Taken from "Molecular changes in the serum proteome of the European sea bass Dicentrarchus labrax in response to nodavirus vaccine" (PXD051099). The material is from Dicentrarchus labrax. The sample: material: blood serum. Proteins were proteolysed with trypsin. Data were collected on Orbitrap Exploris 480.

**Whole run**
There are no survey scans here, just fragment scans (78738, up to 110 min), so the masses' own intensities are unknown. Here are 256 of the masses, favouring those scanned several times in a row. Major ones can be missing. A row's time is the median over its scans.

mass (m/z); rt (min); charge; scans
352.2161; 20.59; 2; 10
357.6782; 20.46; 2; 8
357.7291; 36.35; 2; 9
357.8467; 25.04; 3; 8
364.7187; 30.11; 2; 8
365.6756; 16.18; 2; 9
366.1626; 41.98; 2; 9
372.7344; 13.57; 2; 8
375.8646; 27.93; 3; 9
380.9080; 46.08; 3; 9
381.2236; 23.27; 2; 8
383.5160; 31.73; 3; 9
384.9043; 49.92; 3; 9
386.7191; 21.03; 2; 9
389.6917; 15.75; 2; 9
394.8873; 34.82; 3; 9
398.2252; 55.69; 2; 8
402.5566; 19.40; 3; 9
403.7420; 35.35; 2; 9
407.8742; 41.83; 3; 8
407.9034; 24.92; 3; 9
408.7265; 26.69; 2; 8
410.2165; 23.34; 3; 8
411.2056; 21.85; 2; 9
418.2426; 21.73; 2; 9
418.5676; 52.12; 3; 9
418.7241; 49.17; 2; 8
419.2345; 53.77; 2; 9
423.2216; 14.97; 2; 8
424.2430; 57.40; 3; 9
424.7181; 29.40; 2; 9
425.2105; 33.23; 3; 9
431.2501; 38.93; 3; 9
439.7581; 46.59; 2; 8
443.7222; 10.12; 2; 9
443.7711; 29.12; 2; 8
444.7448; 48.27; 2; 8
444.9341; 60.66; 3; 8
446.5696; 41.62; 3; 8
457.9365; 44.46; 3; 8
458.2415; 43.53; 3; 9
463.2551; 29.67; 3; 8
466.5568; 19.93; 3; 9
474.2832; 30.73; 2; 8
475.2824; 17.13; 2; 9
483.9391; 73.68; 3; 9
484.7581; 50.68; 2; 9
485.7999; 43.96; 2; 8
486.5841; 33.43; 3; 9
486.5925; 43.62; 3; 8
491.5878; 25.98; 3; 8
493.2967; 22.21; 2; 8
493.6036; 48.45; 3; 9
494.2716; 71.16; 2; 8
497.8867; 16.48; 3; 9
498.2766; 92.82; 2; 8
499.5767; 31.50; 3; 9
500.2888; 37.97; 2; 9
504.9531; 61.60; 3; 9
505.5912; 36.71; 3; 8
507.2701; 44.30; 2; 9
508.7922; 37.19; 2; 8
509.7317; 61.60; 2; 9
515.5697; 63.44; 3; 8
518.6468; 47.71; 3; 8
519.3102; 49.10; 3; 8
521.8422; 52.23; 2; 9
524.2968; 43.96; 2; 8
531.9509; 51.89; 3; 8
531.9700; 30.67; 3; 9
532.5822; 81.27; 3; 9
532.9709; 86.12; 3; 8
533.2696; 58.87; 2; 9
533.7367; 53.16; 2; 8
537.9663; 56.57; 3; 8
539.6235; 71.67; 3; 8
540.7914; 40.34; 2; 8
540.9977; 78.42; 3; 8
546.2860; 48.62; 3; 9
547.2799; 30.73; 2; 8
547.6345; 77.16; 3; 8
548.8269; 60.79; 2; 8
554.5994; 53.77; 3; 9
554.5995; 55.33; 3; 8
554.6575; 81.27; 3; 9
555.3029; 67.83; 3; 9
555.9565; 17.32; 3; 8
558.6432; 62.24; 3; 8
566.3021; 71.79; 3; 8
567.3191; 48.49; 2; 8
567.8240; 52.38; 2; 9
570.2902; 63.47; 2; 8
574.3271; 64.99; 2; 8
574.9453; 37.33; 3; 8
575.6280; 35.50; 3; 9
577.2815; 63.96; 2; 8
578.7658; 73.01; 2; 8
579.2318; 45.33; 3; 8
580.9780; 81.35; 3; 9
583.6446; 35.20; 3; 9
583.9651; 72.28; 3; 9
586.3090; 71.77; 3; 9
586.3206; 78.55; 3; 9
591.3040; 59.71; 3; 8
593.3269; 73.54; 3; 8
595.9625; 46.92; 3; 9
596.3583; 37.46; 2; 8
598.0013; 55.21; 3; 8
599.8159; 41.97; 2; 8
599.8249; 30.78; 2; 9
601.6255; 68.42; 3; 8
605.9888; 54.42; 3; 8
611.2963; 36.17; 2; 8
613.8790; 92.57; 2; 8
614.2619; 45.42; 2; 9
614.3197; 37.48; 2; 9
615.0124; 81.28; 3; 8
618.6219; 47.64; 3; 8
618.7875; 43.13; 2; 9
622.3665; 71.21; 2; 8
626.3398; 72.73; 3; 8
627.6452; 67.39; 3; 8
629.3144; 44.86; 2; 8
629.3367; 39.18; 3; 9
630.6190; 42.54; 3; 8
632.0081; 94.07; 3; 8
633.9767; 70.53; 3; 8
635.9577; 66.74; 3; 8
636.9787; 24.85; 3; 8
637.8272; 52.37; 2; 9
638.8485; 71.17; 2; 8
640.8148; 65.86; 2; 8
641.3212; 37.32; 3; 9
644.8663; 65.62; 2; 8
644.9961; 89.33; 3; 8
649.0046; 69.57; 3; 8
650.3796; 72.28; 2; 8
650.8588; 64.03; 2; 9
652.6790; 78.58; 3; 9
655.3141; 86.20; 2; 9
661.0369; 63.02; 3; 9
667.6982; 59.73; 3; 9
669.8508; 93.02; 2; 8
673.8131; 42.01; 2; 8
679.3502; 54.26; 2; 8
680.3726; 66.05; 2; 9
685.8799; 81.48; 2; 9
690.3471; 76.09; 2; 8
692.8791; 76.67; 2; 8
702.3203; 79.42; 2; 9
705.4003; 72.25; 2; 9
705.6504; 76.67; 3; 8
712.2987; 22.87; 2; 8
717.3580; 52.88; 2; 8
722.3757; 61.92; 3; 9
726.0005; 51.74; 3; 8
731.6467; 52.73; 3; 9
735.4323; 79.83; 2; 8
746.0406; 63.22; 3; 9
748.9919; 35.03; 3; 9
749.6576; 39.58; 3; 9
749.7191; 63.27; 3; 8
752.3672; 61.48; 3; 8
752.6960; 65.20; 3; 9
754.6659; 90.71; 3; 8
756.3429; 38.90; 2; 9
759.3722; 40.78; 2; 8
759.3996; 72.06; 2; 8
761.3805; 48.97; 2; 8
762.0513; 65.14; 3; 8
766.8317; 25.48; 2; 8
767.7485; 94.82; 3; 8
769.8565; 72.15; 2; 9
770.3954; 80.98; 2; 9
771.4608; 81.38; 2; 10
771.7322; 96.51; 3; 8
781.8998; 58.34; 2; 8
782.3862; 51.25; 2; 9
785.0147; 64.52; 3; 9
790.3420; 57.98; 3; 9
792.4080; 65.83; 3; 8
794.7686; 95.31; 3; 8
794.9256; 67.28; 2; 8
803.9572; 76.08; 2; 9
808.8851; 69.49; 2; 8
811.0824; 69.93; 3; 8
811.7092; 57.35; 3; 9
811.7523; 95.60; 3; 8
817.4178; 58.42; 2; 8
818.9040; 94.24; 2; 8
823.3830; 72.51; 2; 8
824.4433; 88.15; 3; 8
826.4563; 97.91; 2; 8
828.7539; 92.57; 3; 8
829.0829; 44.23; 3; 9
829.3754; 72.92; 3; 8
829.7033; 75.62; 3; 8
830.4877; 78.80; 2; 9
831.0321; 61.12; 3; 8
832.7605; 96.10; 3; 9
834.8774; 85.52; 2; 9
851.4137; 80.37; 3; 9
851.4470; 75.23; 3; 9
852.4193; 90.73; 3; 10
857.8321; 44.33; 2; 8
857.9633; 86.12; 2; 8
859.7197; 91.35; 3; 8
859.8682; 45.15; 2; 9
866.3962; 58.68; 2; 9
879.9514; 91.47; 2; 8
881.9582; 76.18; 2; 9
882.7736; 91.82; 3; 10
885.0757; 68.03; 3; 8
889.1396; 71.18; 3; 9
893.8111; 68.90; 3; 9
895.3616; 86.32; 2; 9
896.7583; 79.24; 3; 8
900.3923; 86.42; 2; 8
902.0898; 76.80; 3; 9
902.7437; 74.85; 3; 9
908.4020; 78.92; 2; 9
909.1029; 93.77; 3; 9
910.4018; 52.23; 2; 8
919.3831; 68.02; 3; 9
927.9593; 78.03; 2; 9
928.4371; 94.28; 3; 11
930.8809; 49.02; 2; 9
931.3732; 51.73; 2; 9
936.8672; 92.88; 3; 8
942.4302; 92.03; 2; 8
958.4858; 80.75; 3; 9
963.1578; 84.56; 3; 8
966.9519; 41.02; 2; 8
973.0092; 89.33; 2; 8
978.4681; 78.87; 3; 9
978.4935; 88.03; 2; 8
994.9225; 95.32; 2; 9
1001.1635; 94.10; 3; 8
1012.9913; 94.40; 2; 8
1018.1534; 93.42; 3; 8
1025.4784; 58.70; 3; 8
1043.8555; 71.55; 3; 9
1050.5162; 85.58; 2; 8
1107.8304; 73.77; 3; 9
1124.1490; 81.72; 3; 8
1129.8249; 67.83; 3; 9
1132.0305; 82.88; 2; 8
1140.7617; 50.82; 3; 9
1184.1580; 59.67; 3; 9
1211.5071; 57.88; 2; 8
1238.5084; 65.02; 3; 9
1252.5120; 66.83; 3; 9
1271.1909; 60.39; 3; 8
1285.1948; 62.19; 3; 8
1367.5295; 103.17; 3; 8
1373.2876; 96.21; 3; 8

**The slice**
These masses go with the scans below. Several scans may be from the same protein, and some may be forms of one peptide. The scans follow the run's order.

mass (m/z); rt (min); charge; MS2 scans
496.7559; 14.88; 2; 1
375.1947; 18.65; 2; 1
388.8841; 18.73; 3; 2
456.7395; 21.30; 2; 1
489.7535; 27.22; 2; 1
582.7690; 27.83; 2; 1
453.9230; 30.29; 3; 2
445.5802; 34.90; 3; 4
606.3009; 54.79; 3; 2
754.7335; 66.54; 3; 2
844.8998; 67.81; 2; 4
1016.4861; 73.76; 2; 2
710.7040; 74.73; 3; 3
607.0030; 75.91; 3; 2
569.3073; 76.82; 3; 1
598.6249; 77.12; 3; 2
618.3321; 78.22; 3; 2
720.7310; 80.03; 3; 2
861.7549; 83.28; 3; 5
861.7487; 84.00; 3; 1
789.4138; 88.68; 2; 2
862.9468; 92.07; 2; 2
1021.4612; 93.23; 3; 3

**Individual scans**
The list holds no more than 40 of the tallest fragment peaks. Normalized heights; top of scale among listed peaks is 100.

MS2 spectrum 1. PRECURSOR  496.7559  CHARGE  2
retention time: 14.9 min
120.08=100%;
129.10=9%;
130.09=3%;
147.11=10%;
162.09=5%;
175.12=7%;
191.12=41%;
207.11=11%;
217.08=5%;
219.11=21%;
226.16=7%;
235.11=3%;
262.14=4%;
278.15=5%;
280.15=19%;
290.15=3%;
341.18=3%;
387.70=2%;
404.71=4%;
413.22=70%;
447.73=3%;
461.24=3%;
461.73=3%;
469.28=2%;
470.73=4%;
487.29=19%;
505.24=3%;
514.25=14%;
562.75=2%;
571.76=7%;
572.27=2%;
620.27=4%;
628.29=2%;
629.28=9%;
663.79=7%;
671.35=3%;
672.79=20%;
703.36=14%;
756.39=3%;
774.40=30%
Leading candidate: AFASEPKDK - 99%
Peak assignments:
120.08	F immonium
129.10	y1-18
130.09	y1-17
147.11	y1
191.12	a2
217.08	int(SE)
219.11	b2
226.16	int(PK)
262.14	y2
290.15	b3
341.18	int(PKD)
387.70	y7(2+)
461.24	y8(2+)
469.28	y4-18
487.29	y4
703.36	y6
756.39	y7-18
774.40	y7

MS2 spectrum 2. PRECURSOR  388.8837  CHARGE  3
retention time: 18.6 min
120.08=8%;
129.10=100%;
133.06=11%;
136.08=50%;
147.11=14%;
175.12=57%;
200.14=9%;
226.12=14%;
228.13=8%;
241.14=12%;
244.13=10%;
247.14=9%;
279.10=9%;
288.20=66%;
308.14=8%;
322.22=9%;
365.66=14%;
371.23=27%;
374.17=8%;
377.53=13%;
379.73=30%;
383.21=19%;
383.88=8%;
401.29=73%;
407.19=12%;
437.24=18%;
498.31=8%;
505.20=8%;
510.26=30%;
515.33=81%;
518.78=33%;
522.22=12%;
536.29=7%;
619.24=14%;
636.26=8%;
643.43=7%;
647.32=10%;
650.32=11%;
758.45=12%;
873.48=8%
Leading candidate: KYDDKNIIR - 99%
Peak assignments:
136.08	Y immonium
175.12	y1
200.14	int(NI-28)
228.13	int(NI)
244.13	int(DK)
279.10	int(YD)
288.20	y2
322.22	y5(2+)
374.17	b6-17(2+)
379.73	y6(2+)
383.21	prec-17(3+)
401.29	y3
407.19	b3
437.24	y7(2+)
498.31	y4-17
505.20	b4-17
510.26	y8-17(2+)
515.33	y4
518.78	y8(2+)
522.22	b4
643.43	y5
650.32	b5
758.45	y6
873.48	y7

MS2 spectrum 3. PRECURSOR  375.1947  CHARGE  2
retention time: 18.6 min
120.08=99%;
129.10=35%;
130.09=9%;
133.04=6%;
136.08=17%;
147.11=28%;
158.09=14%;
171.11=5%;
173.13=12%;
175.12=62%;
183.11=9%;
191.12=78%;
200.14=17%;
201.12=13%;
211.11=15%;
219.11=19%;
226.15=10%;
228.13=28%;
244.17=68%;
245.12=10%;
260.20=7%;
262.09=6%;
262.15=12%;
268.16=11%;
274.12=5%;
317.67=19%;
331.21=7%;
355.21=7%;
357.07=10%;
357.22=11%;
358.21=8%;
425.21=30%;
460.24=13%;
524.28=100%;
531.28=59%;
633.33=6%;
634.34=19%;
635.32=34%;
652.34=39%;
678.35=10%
Compared with scan 1, this peptide measures about 243.12 Da lighter. Shared peaks include that scan's b2 and y1. Shifted by that mass: scan 1's y4 to 244.17 (y2 here), y6 to 460.24 (y4 here), y7 to 531.28 (y5 here).
Leading candidate: AFASEPK - 99%
Peak assignments:
120.08	F immonium
129.10	y1-18
130.09	y1-17
147.11	y1
191.12	a2
219.11	b2
226.15	y2-18
244.17	y2
460.24	y4
531.28	y5
678.35	y6

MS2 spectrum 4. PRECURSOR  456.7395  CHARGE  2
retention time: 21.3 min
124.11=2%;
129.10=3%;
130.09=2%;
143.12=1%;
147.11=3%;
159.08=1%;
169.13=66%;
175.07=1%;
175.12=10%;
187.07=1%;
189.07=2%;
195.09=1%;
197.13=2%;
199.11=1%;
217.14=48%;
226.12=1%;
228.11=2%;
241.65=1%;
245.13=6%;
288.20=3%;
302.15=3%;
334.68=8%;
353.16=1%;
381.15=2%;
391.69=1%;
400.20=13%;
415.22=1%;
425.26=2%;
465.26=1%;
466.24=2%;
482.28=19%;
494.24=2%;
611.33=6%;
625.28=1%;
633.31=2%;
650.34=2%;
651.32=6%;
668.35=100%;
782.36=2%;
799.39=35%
Leading candidate: LMGEGHLR - 99%
Peak assignments:
159.08	int(GE-28)
175.12	y1
187.07	int(GE)
189.07	int(MG)
195.09	int(GH)
217.14	a2
241.65	y4(2+)
245.13	b2
288.20	y2
302.15	b3
334.68	y6(2+)
381.15	int(GEGH)
391.69	y7-17(2+)
400.20	y7(2+)
425.26	y3
465.26	y4-17
482.28	y4
611.33	y5
625.28	b6
650.34	y6-18
651.32	y6-17
668.35	y6
782.36	y7-17
799.39	y7

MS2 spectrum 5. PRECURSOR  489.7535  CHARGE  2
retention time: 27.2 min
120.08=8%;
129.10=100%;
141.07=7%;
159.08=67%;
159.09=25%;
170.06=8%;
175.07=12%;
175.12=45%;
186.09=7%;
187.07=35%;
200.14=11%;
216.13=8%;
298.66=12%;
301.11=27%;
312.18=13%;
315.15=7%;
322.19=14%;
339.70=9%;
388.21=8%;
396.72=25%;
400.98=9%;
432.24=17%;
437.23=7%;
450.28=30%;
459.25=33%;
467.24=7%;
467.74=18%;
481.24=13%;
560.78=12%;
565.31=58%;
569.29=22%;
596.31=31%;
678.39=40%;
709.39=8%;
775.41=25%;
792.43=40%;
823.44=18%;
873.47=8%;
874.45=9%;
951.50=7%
Leading candidate: DANLDKFR - 99%
Peak assignments:
120.08	F immonium
159.08	a2
175.12	y1
186.09	int(AN)
187.07	b2
301.11	b3
322.19	y2
339.70	y5(2+)
388.21	y6-17(2+)
396.72	y6(2+)
432.24	y7(2+)
450.28	y3
481.24	prec-17(2+)
565.31	y4
678.39	y5
775.41	y6-17
792.43	y6
Apparently also in the isolation window: DSKWQNIHFHR (3+), giving y2 312.18, y3 459.25, y4 596.31, y5 709.39, y6 823.44, y7 951.50

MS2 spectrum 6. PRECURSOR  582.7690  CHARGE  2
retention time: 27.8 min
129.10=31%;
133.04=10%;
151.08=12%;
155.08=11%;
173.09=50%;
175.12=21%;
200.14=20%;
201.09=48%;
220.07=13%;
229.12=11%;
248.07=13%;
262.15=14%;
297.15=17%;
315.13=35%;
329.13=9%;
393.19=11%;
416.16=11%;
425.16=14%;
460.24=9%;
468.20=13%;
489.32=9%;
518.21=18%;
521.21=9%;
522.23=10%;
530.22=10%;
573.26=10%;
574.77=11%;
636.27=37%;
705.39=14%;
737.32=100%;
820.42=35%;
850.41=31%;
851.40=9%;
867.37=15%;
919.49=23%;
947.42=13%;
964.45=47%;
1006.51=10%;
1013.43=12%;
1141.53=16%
Leading candidate: AENITNEMSR - 99%
Peak assignments:
173.09	a2
175.12	y1
201.09	b2
262.15	y2
315.13	b3
393.19	y3
522.23	y4
636.27	y5
737.32	y6
850.41	y7
947.42	y8-17
964.45	y8

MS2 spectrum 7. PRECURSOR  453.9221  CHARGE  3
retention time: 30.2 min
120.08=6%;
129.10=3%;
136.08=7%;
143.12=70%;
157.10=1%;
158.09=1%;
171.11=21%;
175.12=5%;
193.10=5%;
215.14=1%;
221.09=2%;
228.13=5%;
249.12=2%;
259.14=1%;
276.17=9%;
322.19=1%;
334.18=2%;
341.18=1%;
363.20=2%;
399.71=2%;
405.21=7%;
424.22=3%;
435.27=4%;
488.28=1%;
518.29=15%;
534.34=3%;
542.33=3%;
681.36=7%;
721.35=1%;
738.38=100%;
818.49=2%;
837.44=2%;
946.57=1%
Leading candidate: FEHKGQVVLFR - 90%
Peak assignments:
120.08	F immonium
158.09	y1-17
175.12	y1
249.12	a2
322.19	y2
435.27	y3
534.34	y4
542.33	y9(2+)
818.49	y7
946.57	y8
Apparently also in the isolation window: AVGYLETR (2+), giving b2 171.11, b3 228.13, y2 276.17, y3 405.21, y4 518.29, y5 681.36, y6 738.38, y7 837.44

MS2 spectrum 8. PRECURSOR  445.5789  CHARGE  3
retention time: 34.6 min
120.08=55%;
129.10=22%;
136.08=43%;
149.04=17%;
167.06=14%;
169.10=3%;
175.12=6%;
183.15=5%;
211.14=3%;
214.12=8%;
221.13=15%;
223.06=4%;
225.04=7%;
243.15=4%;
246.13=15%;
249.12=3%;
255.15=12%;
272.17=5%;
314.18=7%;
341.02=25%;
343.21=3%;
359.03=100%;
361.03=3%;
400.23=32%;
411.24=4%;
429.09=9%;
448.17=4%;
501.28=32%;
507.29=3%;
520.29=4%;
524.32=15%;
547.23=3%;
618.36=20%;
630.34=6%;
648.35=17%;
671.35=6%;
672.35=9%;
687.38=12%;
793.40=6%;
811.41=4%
Leading candidate: NKAPIYFTGAPR - 99%
Peak assignments:
120.08	F immonium
136.08	Y immonium
169.10	int(AP)
175.12	y1
183.15	int(PI-28)
211.14	int(PI)
221.13	int(FT-28)
243.15	b2
249.12	int(FT)
255.15	y2-17
272.17	y2
314.18	b3
343.21	y3
400.23	y4
411.24	b4
501.28	y5
507.29	b5-17
524.32	b5
630.34	y6-18
648.35	y6
687.38	b6
793.40	y7-18
811.41	y7

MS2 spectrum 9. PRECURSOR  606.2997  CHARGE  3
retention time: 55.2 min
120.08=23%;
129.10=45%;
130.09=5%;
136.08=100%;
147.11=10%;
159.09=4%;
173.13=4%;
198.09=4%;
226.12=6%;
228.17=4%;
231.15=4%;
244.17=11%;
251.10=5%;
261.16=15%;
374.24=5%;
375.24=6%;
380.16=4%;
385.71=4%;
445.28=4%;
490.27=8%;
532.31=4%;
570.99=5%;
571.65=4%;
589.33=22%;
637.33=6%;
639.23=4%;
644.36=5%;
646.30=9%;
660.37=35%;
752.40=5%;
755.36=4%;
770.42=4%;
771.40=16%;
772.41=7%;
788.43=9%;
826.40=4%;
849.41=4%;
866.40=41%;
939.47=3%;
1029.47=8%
Leading candidate: KVFDFNDYQAGSALNK - 99%
Peak assignments:
120.08	F immonium
129.10	y1-18
130.09	y1-17
136.08	Y immonium
147.11	y1
228.17	b2
261.16	y2
374.24	y3
375.24	b3
385.71	y8-18(2+)
445.28	y4
490.27	b4
532.31	y5
589.33	y6
637.33	b5
660.37	y7
770.42	y8-18
771.40	y8-17
788.43	y8
866.40	b7
1029.47	b8

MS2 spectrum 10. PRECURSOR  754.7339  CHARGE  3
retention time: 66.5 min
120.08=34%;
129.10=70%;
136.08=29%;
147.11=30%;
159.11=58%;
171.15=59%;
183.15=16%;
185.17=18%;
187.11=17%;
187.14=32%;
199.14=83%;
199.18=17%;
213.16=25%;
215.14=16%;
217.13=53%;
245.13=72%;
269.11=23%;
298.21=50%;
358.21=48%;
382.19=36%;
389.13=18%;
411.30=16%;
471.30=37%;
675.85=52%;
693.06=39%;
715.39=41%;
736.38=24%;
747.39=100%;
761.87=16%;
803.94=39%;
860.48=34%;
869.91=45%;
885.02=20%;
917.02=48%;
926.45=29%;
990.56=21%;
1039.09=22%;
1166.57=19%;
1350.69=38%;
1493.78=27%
Leading candidate: VVVLITDGDPSDSDKYGIIQK - 90%
Peak assignments:
129.10	y1-18
136.08	Y immonium
147.11	y1
171.15	a2
199.14	b2
298.21	b3
389.13	int(TDGD)
411.30	b4
675.85	y12(2+)
761.87	y14(2+)
869.91	y16(2+)
926.45	y17(2+)
1350.69	y12

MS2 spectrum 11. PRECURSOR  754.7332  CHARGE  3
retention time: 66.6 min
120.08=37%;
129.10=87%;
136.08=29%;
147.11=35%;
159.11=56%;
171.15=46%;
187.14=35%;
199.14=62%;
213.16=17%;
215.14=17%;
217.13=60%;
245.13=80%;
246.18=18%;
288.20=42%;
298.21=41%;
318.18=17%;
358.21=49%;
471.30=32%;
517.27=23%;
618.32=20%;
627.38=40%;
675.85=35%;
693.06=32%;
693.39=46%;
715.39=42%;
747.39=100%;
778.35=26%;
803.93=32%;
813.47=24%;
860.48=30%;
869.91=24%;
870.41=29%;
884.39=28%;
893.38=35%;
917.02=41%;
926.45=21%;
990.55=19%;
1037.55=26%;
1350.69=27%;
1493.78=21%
The same precursor as scan 10 and at about the same time. Shared peaks include that scan's b2, b3, y1, y12, y12(2+), y16(2+) and y17(2+).
Leading candidate: VVVLITDGDPSDSDKYGIIQK - 90%
Peak assignments:
129.10	y1-18
136.08	Y immonium
147.11	y1
171.15	a2
199.14	b2
298.21	b3
618.32	y11-18(2+)
675.85	y12(2+)
869.91	y16(2+)
870.41	y16(2+)+i
926.45	y17(2+)
1350.69	y12

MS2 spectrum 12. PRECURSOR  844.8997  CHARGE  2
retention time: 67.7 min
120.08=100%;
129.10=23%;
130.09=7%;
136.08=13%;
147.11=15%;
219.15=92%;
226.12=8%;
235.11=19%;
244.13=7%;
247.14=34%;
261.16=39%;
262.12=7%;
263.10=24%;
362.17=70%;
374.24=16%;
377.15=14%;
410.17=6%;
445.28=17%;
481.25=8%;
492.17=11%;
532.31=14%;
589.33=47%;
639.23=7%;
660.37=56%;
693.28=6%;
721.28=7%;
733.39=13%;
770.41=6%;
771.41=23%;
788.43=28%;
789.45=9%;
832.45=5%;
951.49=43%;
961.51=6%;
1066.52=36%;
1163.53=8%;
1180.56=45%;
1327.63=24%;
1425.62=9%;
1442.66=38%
Compared with scan 9, the neutral mass is about 128.09 Da lighter. Shared peaks include that scan's y1, y2, y3, y4, y5, y6, y7 and y8. Shifted by that mass: that scan's b3 to 247.14 (b2 here), b4 to 362.17 (b3 here).
Leading candidate: VFDFNDYQAGSALNK - 99%
Peak assignments:
120.08	F immonium
129.10	y1-18
130.09	y1-17
136.08	Y immonium
147.11	y1
219.15	a2
235.11	int(FD-28)
244.13	y2-17
247.14	b2
261.16	y2
262.12	int(FN)
263.10	int(FD)
362.17	b3
374.24	y3
377.15	int(DFN)
410.17	int(FDF)
445.28	y4
492.17	int(DFND)
532.31	y5
589.33	y6
660.37	y7
721.28	b6-17
770.41	y8-18
771.41	y8-17
788.43	y8
951.49	y9
1066.52	y10
1163.53	y11-17
1180.56	y11
1327.63	y12
1425.62	y13-17
1442.66	y13

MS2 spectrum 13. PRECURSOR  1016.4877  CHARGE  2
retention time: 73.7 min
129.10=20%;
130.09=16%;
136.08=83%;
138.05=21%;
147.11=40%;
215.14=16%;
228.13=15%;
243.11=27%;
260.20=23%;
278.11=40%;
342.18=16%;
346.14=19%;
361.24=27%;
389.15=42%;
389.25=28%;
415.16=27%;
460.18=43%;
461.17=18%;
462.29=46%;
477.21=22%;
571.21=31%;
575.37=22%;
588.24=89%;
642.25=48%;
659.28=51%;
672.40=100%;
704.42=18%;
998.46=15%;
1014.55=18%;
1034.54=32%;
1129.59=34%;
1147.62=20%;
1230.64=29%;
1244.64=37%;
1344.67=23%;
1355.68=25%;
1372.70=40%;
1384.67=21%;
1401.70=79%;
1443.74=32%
Leading candidate: EIDC[Carbamidomethyl]LGNTDDNLPSVTLR - 90%
Peak assignments:
215.14	a2
389.15	int(IDC[Carbamidomethyl])
389.25	y3
672.40	y6
1014.55	y9
1129.59	y10
1230.64	y11
1344.67	y12
1384.67	y13-17
1401.70	y13

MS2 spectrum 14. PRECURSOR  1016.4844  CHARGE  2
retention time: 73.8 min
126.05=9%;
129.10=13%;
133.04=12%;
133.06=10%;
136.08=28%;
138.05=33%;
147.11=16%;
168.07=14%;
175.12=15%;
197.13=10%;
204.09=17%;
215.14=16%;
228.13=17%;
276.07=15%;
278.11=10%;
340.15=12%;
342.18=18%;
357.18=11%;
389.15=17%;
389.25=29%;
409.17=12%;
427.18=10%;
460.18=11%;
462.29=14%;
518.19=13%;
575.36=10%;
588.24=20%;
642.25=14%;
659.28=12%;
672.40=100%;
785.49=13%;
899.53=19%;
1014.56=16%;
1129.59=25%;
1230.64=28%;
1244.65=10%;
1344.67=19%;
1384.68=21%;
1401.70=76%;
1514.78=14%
Same precursor as scan 13 and at about the same time. The peaks in common include scan 13's y3, y6, y9, y10, y11, y12 and y13.
Leading candidate: EIDC[Carbamidomethyl]LGNTDDNLPSVTLR - 99%
Peak assignments:
133.04	C(cam) immonium
175.12	y1
215.14	a2
228.13	int(NL)
276.07	int(DC[Carbamidomethyl])
340.15	b3-18
389.15	int(IDC[Carbamidomethyl])
389.25	y3
518.19	b4
575.36	y5
672.40	y6
785.49	y7
899.53	y8
1014.56	y9
1129.59	y10
1230.64	y11
1344.67	y12
1384.68	y13-17
1401.70	y13
1514.78	y14

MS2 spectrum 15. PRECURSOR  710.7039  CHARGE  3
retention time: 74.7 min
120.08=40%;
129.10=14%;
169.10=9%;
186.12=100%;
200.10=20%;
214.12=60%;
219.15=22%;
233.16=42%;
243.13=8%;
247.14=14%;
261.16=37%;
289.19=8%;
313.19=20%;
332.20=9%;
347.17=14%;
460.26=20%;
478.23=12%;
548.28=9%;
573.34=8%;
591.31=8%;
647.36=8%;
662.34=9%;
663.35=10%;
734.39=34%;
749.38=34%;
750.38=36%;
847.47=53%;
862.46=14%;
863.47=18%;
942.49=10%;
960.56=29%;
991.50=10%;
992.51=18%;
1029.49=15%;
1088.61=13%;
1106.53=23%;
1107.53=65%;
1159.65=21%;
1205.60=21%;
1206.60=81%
Leading candidate: FVLEEILEKPDAGASPDATK - 60% or none of these - 40%
Peak assignments:
120.08	F immonium
129.10	y1-18
219.15	a2
247.14	b2
942.49	y18(2+)
992.51	b19(2+)
1029.49	y11
Apparently also in the isolation window: IFAQIISVC[Carbamidomethyl]VAAK (2+), giving b2 261.16, y3 289.19, b3 332.20, b4 460.26, y5 548.28, b5 573.34, y6 647.36, y7 734.39, y8 847.47, y9 960.56, y10 1088.61, y11 1159.65

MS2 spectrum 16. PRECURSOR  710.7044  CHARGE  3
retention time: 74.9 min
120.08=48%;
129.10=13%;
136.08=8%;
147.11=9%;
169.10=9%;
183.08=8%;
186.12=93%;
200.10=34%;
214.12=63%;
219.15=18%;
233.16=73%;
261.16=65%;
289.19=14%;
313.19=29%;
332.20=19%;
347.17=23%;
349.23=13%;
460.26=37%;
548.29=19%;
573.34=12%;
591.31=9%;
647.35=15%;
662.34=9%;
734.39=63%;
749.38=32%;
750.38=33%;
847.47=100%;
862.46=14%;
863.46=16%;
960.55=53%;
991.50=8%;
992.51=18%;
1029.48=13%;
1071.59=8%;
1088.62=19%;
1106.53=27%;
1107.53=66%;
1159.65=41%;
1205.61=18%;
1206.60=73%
Leading candidate: FVLEEILEKPDAGASPDATK - 60% or none of these - 40%
Peak assignments:
120.08	F immonium
129.10	y1-18
147.11	y1
219.15	a2
992.51	b19(2+)
1029.48	y11
Apparently also in the isolation window: IFAQIISVC[Carbamidomethyl]VAAK (2+), giving b2 261.16, y3 289.19, b3 332.20, b4 460.26, y5 548.29, b5 573.34, y6 647.35, y7 734.39, y8 847.47, y9 960.55, y10 1088.62, y11 1159.65

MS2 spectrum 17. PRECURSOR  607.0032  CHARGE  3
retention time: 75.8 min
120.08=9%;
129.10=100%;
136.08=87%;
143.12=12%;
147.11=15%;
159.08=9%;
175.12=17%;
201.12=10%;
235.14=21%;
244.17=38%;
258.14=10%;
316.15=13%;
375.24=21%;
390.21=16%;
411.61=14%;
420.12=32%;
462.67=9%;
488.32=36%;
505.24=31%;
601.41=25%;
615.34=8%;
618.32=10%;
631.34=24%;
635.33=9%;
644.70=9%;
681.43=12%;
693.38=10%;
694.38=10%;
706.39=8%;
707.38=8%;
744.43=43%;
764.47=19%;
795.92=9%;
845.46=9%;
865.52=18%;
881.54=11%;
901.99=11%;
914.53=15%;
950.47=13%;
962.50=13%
Leading candidate: IKNYDGLTGILENLQK - 90%
Peak assignments:
129.10	y1-18
136.08	Y immonium
147.11	y1
258.14	y2-17
631.34	y5
707.38	b13-18(2+)
744.43	y6
914.53	y8
962.50	b9

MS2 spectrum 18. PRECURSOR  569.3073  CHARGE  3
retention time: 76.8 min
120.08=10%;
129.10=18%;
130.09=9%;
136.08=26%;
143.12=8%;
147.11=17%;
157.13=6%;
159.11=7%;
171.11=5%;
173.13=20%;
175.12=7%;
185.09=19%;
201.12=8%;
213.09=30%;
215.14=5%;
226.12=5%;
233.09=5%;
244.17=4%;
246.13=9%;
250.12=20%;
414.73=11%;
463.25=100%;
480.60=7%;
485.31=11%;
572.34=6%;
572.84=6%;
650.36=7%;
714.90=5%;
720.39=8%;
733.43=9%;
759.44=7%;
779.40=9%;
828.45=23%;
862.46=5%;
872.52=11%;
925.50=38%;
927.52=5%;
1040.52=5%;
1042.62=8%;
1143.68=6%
Leading candidate: NYDGLTGILENLQKK - 90%
Peak assignments:
129.10	y1-18
130.09	y1-17
136.08	Y immonium
147.11	y1
250.12	a2
572.34	y10(2+)
572.84	y10(2+)+i
714.90	y13(2+)
759.44	y6
872.52	y7
1042.62	y9
1143.68	y10

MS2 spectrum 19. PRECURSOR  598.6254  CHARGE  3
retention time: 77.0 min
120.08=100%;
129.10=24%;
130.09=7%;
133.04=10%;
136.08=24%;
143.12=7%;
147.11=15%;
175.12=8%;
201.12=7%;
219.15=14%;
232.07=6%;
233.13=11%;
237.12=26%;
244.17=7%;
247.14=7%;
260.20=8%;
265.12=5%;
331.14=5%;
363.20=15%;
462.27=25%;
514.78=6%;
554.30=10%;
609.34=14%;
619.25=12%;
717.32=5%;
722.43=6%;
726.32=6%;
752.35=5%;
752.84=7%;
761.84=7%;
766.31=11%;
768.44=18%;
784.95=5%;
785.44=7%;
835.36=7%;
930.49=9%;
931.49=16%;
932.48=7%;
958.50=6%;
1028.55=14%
Leading candidate: DKNTC[Carbamidomethyl]FPYTIYMLK - 99%
Peak assignments:
120.08	F immonium
129.10	y1-18
130.09	y1-17
133.04	C(cam) immonium
136.08	Y immonium
147.11	y1
237.12	int(YT-28)
260.20	y2
265.12	int(YT)
514.78	y8(2+)
554.30	y4
619.25	b5
766.31	b6
768.44	y6
931.49	y7
1028.55	y8

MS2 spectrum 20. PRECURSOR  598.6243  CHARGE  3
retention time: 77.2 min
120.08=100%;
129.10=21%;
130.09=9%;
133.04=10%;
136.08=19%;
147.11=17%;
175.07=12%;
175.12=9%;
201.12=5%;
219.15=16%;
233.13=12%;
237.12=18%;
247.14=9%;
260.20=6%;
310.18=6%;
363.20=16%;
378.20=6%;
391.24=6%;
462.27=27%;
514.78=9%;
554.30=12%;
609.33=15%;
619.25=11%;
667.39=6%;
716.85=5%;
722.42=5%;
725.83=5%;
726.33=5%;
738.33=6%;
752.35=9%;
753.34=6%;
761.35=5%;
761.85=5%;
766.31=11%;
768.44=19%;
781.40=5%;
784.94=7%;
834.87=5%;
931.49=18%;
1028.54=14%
The same precursor as scan 19 and at about the same time. The peaks in common include scan 19's b6, y1, y2, y4, y6, y7, y8 and y8(2+).
Leading candidate: DKNTC[Carbamidomethyl]FPYTIYMLK - 99%
Peak assignments:
120.08	F immonium
129.10	y1-18
130.09	y1-17
133.04	C(cam) immonium
136.08	Y immonium
147.11	y1
260.20	y2
378.20	int(YTI)
391.24	y3
514.78	y8(2+)
554.30	y4
619.25	b5
667.39	y5
766.31	b6
768.44	y6
931.49	y7
1028.54	y8

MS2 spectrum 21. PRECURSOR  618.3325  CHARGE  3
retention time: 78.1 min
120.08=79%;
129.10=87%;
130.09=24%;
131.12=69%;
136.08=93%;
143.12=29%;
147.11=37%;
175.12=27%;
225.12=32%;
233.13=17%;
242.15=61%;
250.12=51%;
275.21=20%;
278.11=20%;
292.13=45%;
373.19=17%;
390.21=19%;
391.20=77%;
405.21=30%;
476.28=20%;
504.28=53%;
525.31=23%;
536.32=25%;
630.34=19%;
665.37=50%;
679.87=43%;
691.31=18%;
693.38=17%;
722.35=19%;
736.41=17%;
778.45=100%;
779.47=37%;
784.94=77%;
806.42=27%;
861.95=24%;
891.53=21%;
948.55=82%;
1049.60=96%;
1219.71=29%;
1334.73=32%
Leading candidate: IQNYDGLTGILENFKK - 99%
Peak assignments:
120.08	F immonium
129.10	y1-18
130.09	y1-17
136.08	Y immonium
147.11	y1
225.12	b2-17
242.15	b2
250.12	int(NY-28)
275.21	y2
278.11	int(NY)
390.21	int(NFK)
525.31	y9(2+)
536.32	y4
665.37	y5
691.31	b6
778.45	y6
806.42	y14(2+)
861.95	y15-17(2+)
891.53	y7
948.55	y8
1049.60	y9
1219.71	y11
1334.73	y12

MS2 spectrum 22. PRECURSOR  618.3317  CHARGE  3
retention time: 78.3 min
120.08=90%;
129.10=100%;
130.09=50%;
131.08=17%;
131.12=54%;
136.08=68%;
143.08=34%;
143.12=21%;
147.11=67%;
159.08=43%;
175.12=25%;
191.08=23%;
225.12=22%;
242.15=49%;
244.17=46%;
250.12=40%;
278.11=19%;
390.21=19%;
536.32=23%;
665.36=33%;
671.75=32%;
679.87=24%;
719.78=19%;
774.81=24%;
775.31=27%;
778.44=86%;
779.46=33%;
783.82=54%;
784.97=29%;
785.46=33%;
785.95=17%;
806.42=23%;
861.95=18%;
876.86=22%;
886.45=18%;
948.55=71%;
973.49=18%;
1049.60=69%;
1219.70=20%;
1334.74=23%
Same precursor as scan 21 and at about the same time. Recurring here: that scan's y4, y5, y6, y8, y9, y11, y12 and y14(2+).
Leading candidate: IQNYDGLTGILENFKK - 99%
Peak assignments:
120.08	F immonium
129.10	y1-18
130.09	y1-17
131.08	int(TG-28)
136.08	Y immonium
147.11	y1
159.08	int(TG)
225.12	b2-17
242.15	b2
250.12	int(NY-28)
278.11	int(NY)
536.32	y4
665.36	y5
778.44	y6
806.42	y14(2+)
861.95	y15-17(2+)
948.55	y8
1049.60	y9
1219.70	y11
1334.74	y12

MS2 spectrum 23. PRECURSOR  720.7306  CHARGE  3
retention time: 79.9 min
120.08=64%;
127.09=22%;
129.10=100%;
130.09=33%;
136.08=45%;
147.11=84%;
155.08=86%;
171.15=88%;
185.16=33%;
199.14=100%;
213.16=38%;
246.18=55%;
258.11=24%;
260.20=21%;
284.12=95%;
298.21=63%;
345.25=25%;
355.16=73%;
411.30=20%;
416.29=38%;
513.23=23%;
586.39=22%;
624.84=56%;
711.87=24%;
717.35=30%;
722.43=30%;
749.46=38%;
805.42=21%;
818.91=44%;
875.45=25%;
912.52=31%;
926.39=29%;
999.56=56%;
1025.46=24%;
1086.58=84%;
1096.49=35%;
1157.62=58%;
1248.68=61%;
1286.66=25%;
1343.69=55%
Leading candidate: VVVLITDGDPSDIDKYGIIK - 90%
Peak assignments:
129.10	y1-18
130.09	y1-17
136.08	Y immonium
147.11	y1
171.15	a2
199.14	b2
260.20	y2
298.21	b3
411.30	b4
624.84	y11(2+)
818.91	y15(2+)
875.45	y16(2+)
1248.68	y11

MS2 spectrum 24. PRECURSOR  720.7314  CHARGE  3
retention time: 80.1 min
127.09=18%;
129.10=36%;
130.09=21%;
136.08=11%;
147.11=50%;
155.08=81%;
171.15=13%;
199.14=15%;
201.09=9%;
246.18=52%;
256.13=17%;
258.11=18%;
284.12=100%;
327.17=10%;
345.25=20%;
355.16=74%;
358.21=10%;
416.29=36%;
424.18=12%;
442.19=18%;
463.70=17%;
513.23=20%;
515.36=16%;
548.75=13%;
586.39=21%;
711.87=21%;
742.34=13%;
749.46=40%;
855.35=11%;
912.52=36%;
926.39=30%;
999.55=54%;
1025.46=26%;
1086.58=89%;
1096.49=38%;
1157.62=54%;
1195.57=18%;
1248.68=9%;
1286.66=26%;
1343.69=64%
Same precursor as scan 23 and at about the same time. Shared peaks include scan 23's b2, y1 and y11.
Leading candidate: VVVLITDGDPSDIDKYGIIK - 60% or none of these - 40%
Peak assignments:
129.10	y1-18
130.09	y1-17
136.08	Y immonium
147.11	y1
171.15	a2
199.14	b2
912.52	b9
1248.68	y11

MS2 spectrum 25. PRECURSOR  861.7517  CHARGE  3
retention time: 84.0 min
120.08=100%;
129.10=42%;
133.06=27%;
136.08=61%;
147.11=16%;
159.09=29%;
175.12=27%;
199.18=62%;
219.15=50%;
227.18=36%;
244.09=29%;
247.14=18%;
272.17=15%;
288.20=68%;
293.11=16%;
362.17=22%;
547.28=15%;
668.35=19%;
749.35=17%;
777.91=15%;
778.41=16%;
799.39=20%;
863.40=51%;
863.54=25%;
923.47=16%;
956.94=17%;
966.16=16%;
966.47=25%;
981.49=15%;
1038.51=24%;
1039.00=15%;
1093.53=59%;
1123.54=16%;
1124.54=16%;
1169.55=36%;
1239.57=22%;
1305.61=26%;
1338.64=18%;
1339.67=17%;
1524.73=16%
Relative to scan 4, the neutral mass is about 1670.77 Da heavier. Shared peaks include scan 4's y1, y2, y6 and y7.
Leading candidate: VFDFNDYQAGSALDKLMGEGHLR - 90%
Peak assignments:
120.08	F immonium
136.08	Y immonium
175.12	y1
219.15	a2
244.09	int(GEG)
247.14	b2
288.20	y2
362.17	b3
668.35	y6
777.91	y15(2+)
778.41	y15(2+)+i
799.39	y7
923.47	y17(2+)

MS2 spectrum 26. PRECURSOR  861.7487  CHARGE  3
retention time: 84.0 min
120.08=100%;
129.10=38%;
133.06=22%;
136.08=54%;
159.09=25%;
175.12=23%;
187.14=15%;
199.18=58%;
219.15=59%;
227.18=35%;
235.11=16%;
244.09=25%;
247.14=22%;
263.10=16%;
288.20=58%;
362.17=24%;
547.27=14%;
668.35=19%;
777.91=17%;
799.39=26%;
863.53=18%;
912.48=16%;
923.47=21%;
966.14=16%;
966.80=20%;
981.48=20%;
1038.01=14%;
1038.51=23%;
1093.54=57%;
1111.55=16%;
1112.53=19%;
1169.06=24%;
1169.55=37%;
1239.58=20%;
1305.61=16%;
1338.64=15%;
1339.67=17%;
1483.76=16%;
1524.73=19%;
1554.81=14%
Same precursor as scan 25 and at about the same time. The peaks in common include that scan's b2, b3, y1, y2, y6, y7, y15(2+) and y17(2+).
Leading candidate: VFDFNDYQAGSALDKLMGEGHLR - 99%
Peak assignments:
120.08	F immonium
136.08	Y immonium
175.12	y1
219.15	a2
235.11	int(FD-28)
244.09	int(GEG)
247.14	b2
263.10	int(FD)
288.20	y2
362.17	b3
668.35	y6
777.91	y15(2+)
799.39	y7
912.48	y8
923.47	y17(2+)
1038.01	y19(2+)
1038.51	y19(2+)+i
1111.55	y20(2+)
1169.06	y21(2+)
1169.55	y21(2+)+i
1483.76	y14
1554.81	y15

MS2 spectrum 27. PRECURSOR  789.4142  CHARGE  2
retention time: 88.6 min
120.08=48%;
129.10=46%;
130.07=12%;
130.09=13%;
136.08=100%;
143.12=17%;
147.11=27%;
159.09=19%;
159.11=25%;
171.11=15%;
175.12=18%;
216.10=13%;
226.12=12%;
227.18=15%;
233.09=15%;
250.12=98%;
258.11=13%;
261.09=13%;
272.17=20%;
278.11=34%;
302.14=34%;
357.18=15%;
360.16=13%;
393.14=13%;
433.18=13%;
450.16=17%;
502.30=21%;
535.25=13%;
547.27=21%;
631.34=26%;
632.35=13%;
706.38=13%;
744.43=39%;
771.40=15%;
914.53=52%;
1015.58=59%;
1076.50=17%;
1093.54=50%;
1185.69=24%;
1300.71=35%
Compared with scan 18, the neutral mass is about 128.09 Da lighter. Recurring here: that scan's y1. Shifted by that mass: scan 18's y6 to 631.34 (y5 here), y7 to 744.43 (y6 here), y9 to 914.53 (y8 here), y10 to 1015.58 (y9 here).
Leading candidate: NYDGLTGILENLQK - 99%
Peak assignments:
129.10	y1-18
130.09	y1-17
136.08	Y immonium
143.12	int(GL-28)
147.11	y1
171.11	int(GL)
227.18	int(IL)
250.12	a2
261.09	b2-17
278.11	b2
357.18	int(LEN)
393.14	b3
450.16	b4
502.30	y4
631.34	y5
744.43	y6
914.53	y8
1015.58	y9
1185.69	y11
1300.71	y12

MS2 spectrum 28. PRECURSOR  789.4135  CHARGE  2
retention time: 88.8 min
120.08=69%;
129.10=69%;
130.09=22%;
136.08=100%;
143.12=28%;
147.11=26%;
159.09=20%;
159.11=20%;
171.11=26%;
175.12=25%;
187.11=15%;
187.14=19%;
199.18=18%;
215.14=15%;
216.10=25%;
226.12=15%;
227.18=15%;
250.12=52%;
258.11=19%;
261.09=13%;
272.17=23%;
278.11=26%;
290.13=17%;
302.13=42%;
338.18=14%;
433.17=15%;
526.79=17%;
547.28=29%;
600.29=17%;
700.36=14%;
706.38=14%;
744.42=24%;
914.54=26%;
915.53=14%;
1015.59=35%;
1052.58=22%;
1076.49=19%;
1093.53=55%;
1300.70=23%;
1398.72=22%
The same precursor as scan 27 and at about the same time. Shared peaks include scan 27's b2, y1, y6, y8, y9 and y12.
Leading candidate: NYDGLTGILENLQK - 90%
Peak assignments:
129.10	y1-18
130.09	y1-17
136.08	Y immonium
147.11	y1
250.12	a2
261.09	b2-17
278.11	b2
744.42	y6
914.54	y8
1015.59	y9
1300.70	y12

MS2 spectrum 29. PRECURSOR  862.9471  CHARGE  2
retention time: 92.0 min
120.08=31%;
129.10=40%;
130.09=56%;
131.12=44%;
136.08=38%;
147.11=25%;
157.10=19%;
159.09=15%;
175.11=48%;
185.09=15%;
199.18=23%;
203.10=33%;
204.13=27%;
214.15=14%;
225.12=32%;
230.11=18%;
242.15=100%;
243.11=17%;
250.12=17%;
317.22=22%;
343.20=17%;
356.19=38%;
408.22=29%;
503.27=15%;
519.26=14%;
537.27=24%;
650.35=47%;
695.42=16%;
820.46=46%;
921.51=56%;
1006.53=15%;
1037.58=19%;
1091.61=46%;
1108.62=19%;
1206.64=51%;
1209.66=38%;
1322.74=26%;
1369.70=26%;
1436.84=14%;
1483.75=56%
Relative to scan 22, this peptide measures about 128.09 Da lighter. Recurring here: that scan's b2 and y1. Shifted by that mass: that scan's y4 to 408.22 (y3 here), y5 to 537.27 (y4 here), y6 to 650.35 (y5 here), y8 to 820.46 (y7 here), y9 to 921.51 (y8 here).
Leading candidate: IQNYDGLTGILENFK - 99%
Peak assignments:
120.08	F immonium
129.10	y1-18
130.09	y1-17
136.08	Y immonium
147.11	y1
214.15	a2
225.12	b2-17
242.15	b2
243.11	int(QN)
356.19	b3
408.22	y3
519.26	b4
537.27	y4
650.35	y5
820.46	y7
921.51	y8
1091.61	y10
1206.64	y11
1369.70	y12
1483.75	y13

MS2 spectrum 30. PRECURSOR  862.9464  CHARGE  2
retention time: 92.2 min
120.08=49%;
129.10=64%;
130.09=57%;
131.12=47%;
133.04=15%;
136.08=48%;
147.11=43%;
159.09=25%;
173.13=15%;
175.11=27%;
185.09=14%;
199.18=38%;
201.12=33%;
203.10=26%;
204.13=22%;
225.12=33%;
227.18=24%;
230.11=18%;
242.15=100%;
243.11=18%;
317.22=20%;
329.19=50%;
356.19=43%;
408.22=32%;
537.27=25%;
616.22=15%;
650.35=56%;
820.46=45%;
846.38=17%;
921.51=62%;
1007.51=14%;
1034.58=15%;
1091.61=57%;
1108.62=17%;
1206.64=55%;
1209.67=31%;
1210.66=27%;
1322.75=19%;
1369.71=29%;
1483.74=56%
Same precursor as scan 29 and at about the same time. Shared peaks include scan 29's y4, y5, y7, y8, y10, y11, y12 and y13.
Leading candidate: IQNYDGLTGILENFK - 99%
Peak assignments:
120.08	F immonium
129.10	y1-18
130.09	y1-17
136.08	Y immonium
147.11	y1
199.18	int(IL-28)
225.12	b2-17
227.18	int(IL)
242.15	b2
243.11	int(QN)
356.19	b3
408.22	y3
537.27	y4
650.35	y5
820.46	y7
921.51	y8
1091.61	y10
1206.64	y11
1369.71	y12
1483.74	y13

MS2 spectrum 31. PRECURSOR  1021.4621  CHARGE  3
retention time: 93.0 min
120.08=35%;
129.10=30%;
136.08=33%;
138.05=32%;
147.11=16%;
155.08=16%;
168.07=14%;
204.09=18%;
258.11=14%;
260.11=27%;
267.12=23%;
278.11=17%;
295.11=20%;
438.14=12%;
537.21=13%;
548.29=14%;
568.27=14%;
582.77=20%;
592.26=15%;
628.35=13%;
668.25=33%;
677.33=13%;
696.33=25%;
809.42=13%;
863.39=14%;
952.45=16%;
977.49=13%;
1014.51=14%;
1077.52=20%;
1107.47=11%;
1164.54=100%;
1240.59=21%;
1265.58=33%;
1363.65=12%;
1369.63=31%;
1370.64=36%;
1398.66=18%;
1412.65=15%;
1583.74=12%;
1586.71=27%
Leading candidate: VC[Carbamidomethyl]YNMPDNLQQISSFTPDFQEC[Carbamidomethyl]IQK - 99%
Peak assignments:
120.08	F immonium
129.10	y1-18
136.08	Y immonium
147.11	y1
258.11	int(QE)
260.11	b2
278.11	int(YN)
537.21	b4
548.29	y4
568.27	int(PDNLQ)
582.77	y9(2+)
668.25	b5
677.33	y5
696.33	int(PDNLQQ)
952.45	y7
1107.47	b9
1164.54	y9
1265.58	y10
1412.65	y11
1586.71	y13
Apparently also in the isolation window: MYYNVEYTIQETTC[Carbamidomethyl]PK (2+), giving b2 295.11, y7 863.39, y9 1077.52, y10 1240.59, y11 1369.63

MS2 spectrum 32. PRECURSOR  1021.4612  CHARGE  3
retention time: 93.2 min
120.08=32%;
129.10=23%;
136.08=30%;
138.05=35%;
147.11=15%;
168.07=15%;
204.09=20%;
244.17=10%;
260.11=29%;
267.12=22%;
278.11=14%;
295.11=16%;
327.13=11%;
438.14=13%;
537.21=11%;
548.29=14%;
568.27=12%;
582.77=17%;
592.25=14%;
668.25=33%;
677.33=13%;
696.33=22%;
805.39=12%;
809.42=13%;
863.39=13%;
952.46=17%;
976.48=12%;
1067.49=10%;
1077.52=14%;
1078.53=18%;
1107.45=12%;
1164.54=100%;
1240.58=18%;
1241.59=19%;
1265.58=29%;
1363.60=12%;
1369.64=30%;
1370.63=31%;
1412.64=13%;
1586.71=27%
Same precursor as scan 31 and at about the same time. The peaks in common include scan 31's y4, y5, y7, y9, y9(2+), y10, y11 and y13.
Leading candidate: VC[Carbamidomethyl]YNMPDNLQQISSFTPDFQEC[Carbamidomethyl]IQK - 99%
Peak assignments:
120.08	F immonium
129.10	y1-18
136.08	Y immonium
147.11	y1
260.11	b2
278.11	int(YN)
327.13	int(PDN)
438.14	int(C[Carbamidomethyl]YN)
537.21	b4
548.29	y4
568.27	int(PDNLQ)
582.77	y9(2+)
668.25	b5
677.33	y5
696.33	int(PDNLQQ)
805.39	y6
952.46	y7
1067.49	y8
1107.45	b9
1164.54	y9
1265.58	y10
1363.60	b11
1412.64	y11
1586.71	y13
Apparently also in the isolation window: MYYNVEYTIQETTC[Carbamidomethyl]PK (2+), giving y2 244.17, b2 295.11, y7 863.39, y8 976.48, y9 1077.52, y11 1369.64

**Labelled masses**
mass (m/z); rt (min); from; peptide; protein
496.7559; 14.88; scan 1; AFASEPKDK; a variant or close relative of VWFA domain-containing protein (A0A8P4KMT6)
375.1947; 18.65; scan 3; AFASEPK; a variant or close relative of VWFA domain-containing protein (A0A8P4KMT6)
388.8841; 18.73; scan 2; KYDDKNIIR; a variant or close relative of VWFA domain-containing protein (A0A8P4KMT6)
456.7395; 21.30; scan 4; LMGEGHLR; a variant or close relative of VWFA domain-containing protein (A0A8P4KMT6)
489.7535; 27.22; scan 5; DANLDKFR; a variant or close relative of VWFA domain-containing protein (A0A8P4KMT6)
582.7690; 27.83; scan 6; AENITNEMSR; a variant or close relative of VWFA domain-containing protein (A0A8P4KMT6)
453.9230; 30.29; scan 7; FEHKGQVVLFR; a variant or close relative of VWFA domain-containing protein (A0A8P4KMT6)
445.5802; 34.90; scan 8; NKAPIYFTGAPR; a variant or close relative of VWFA domain-containing protein (A0A8P4KMT6)
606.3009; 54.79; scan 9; KVFDFNDYQAGSALNK; a variant or close relative of VWFA domain-containing protein (A0A8P4KMT6)
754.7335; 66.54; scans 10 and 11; VVVLITDGDPSDSDKYGIIQK; a variant or close relative of VWFA domain-containing protein (A0A8P4KMT6)
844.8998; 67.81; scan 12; VFDFNDYQAGSALNK; a variant or close relative of VWFA domain-containing protein (A0A8P4KMT6)
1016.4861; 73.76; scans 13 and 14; EIDC[Carbamidomethyl]LGNTDDNLPSVTLR; a variant or close relative of VWFA domain-containing protein (A0A8P4KMT6)
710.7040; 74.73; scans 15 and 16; FVLEEILEKPDAGASPDATK (uncertain); a variant or close relative of VWFA domain-containing protein (A0A8P4KMT6), if the peptide is right
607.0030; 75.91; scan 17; IKNYDGLTGILENLQK; a variant or close relative of VWFA domain-containing protein (A0A8P4KMT6)
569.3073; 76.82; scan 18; NYDGLTGILENLQKK; a variant or close relative of VWFA domain-containing protein (A0A8P4KMT6)
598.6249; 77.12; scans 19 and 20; DKNTC[Carbamidomethyl]FPYTIYMLK; a variant or close relative of VWFA domain-containing protein (A0A8P4KMT6)
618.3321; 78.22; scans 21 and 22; IQNYDGLTGILENFKK; a variant or close relative of VWFA domain-containing protein (A0A8P4KMT6)
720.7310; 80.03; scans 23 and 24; VVVLITDGDPSDIDKYGIIK; a variant or close relative of VWFA domain-containing protein (A0A8P4KMT6)
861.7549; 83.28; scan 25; VFDFNDYQAGSALDKLMGEGHLR; a variant or close relative of VWFA domain-containing protein (A0A8P4KMT6)
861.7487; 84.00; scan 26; VFDFNDYQAGSALDKLMGEGHLR; a variant or close relative of VWFA domain-containing protein (A0A8P4KMT6)
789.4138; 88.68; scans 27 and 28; NYDGLTGILENLQK; a variant or close relative of VWFA domain-containing protein (A0A8P4KMT6)
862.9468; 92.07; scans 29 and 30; IQNYDGLTGILENFK; a variant or close relative of VWFA domain-containing protein (A0A8P4KMT6)
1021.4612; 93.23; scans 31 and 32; VC[Carbamidomethyl]YNMPDNLQQISSFTPDFQEC[Carbamidomethyl]IQK; a variant or close relative of VWFA domain-containing protein (A0A8P4KMT6)

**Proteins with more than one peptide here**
- Scans 1, 2, 3, 4, 5, 6, 7, 8, 9, 10, 11, 12, 13, 14, 17, 18, 19, 20, 21, 22, 23, 25, 26, 27, 28, 29, 30, 31 and 32: 21 peptides of VWFA domain-containing protein (A0A8P4KMT6) or of its close relatives. Scans 15, 16 and 24 may belong here too.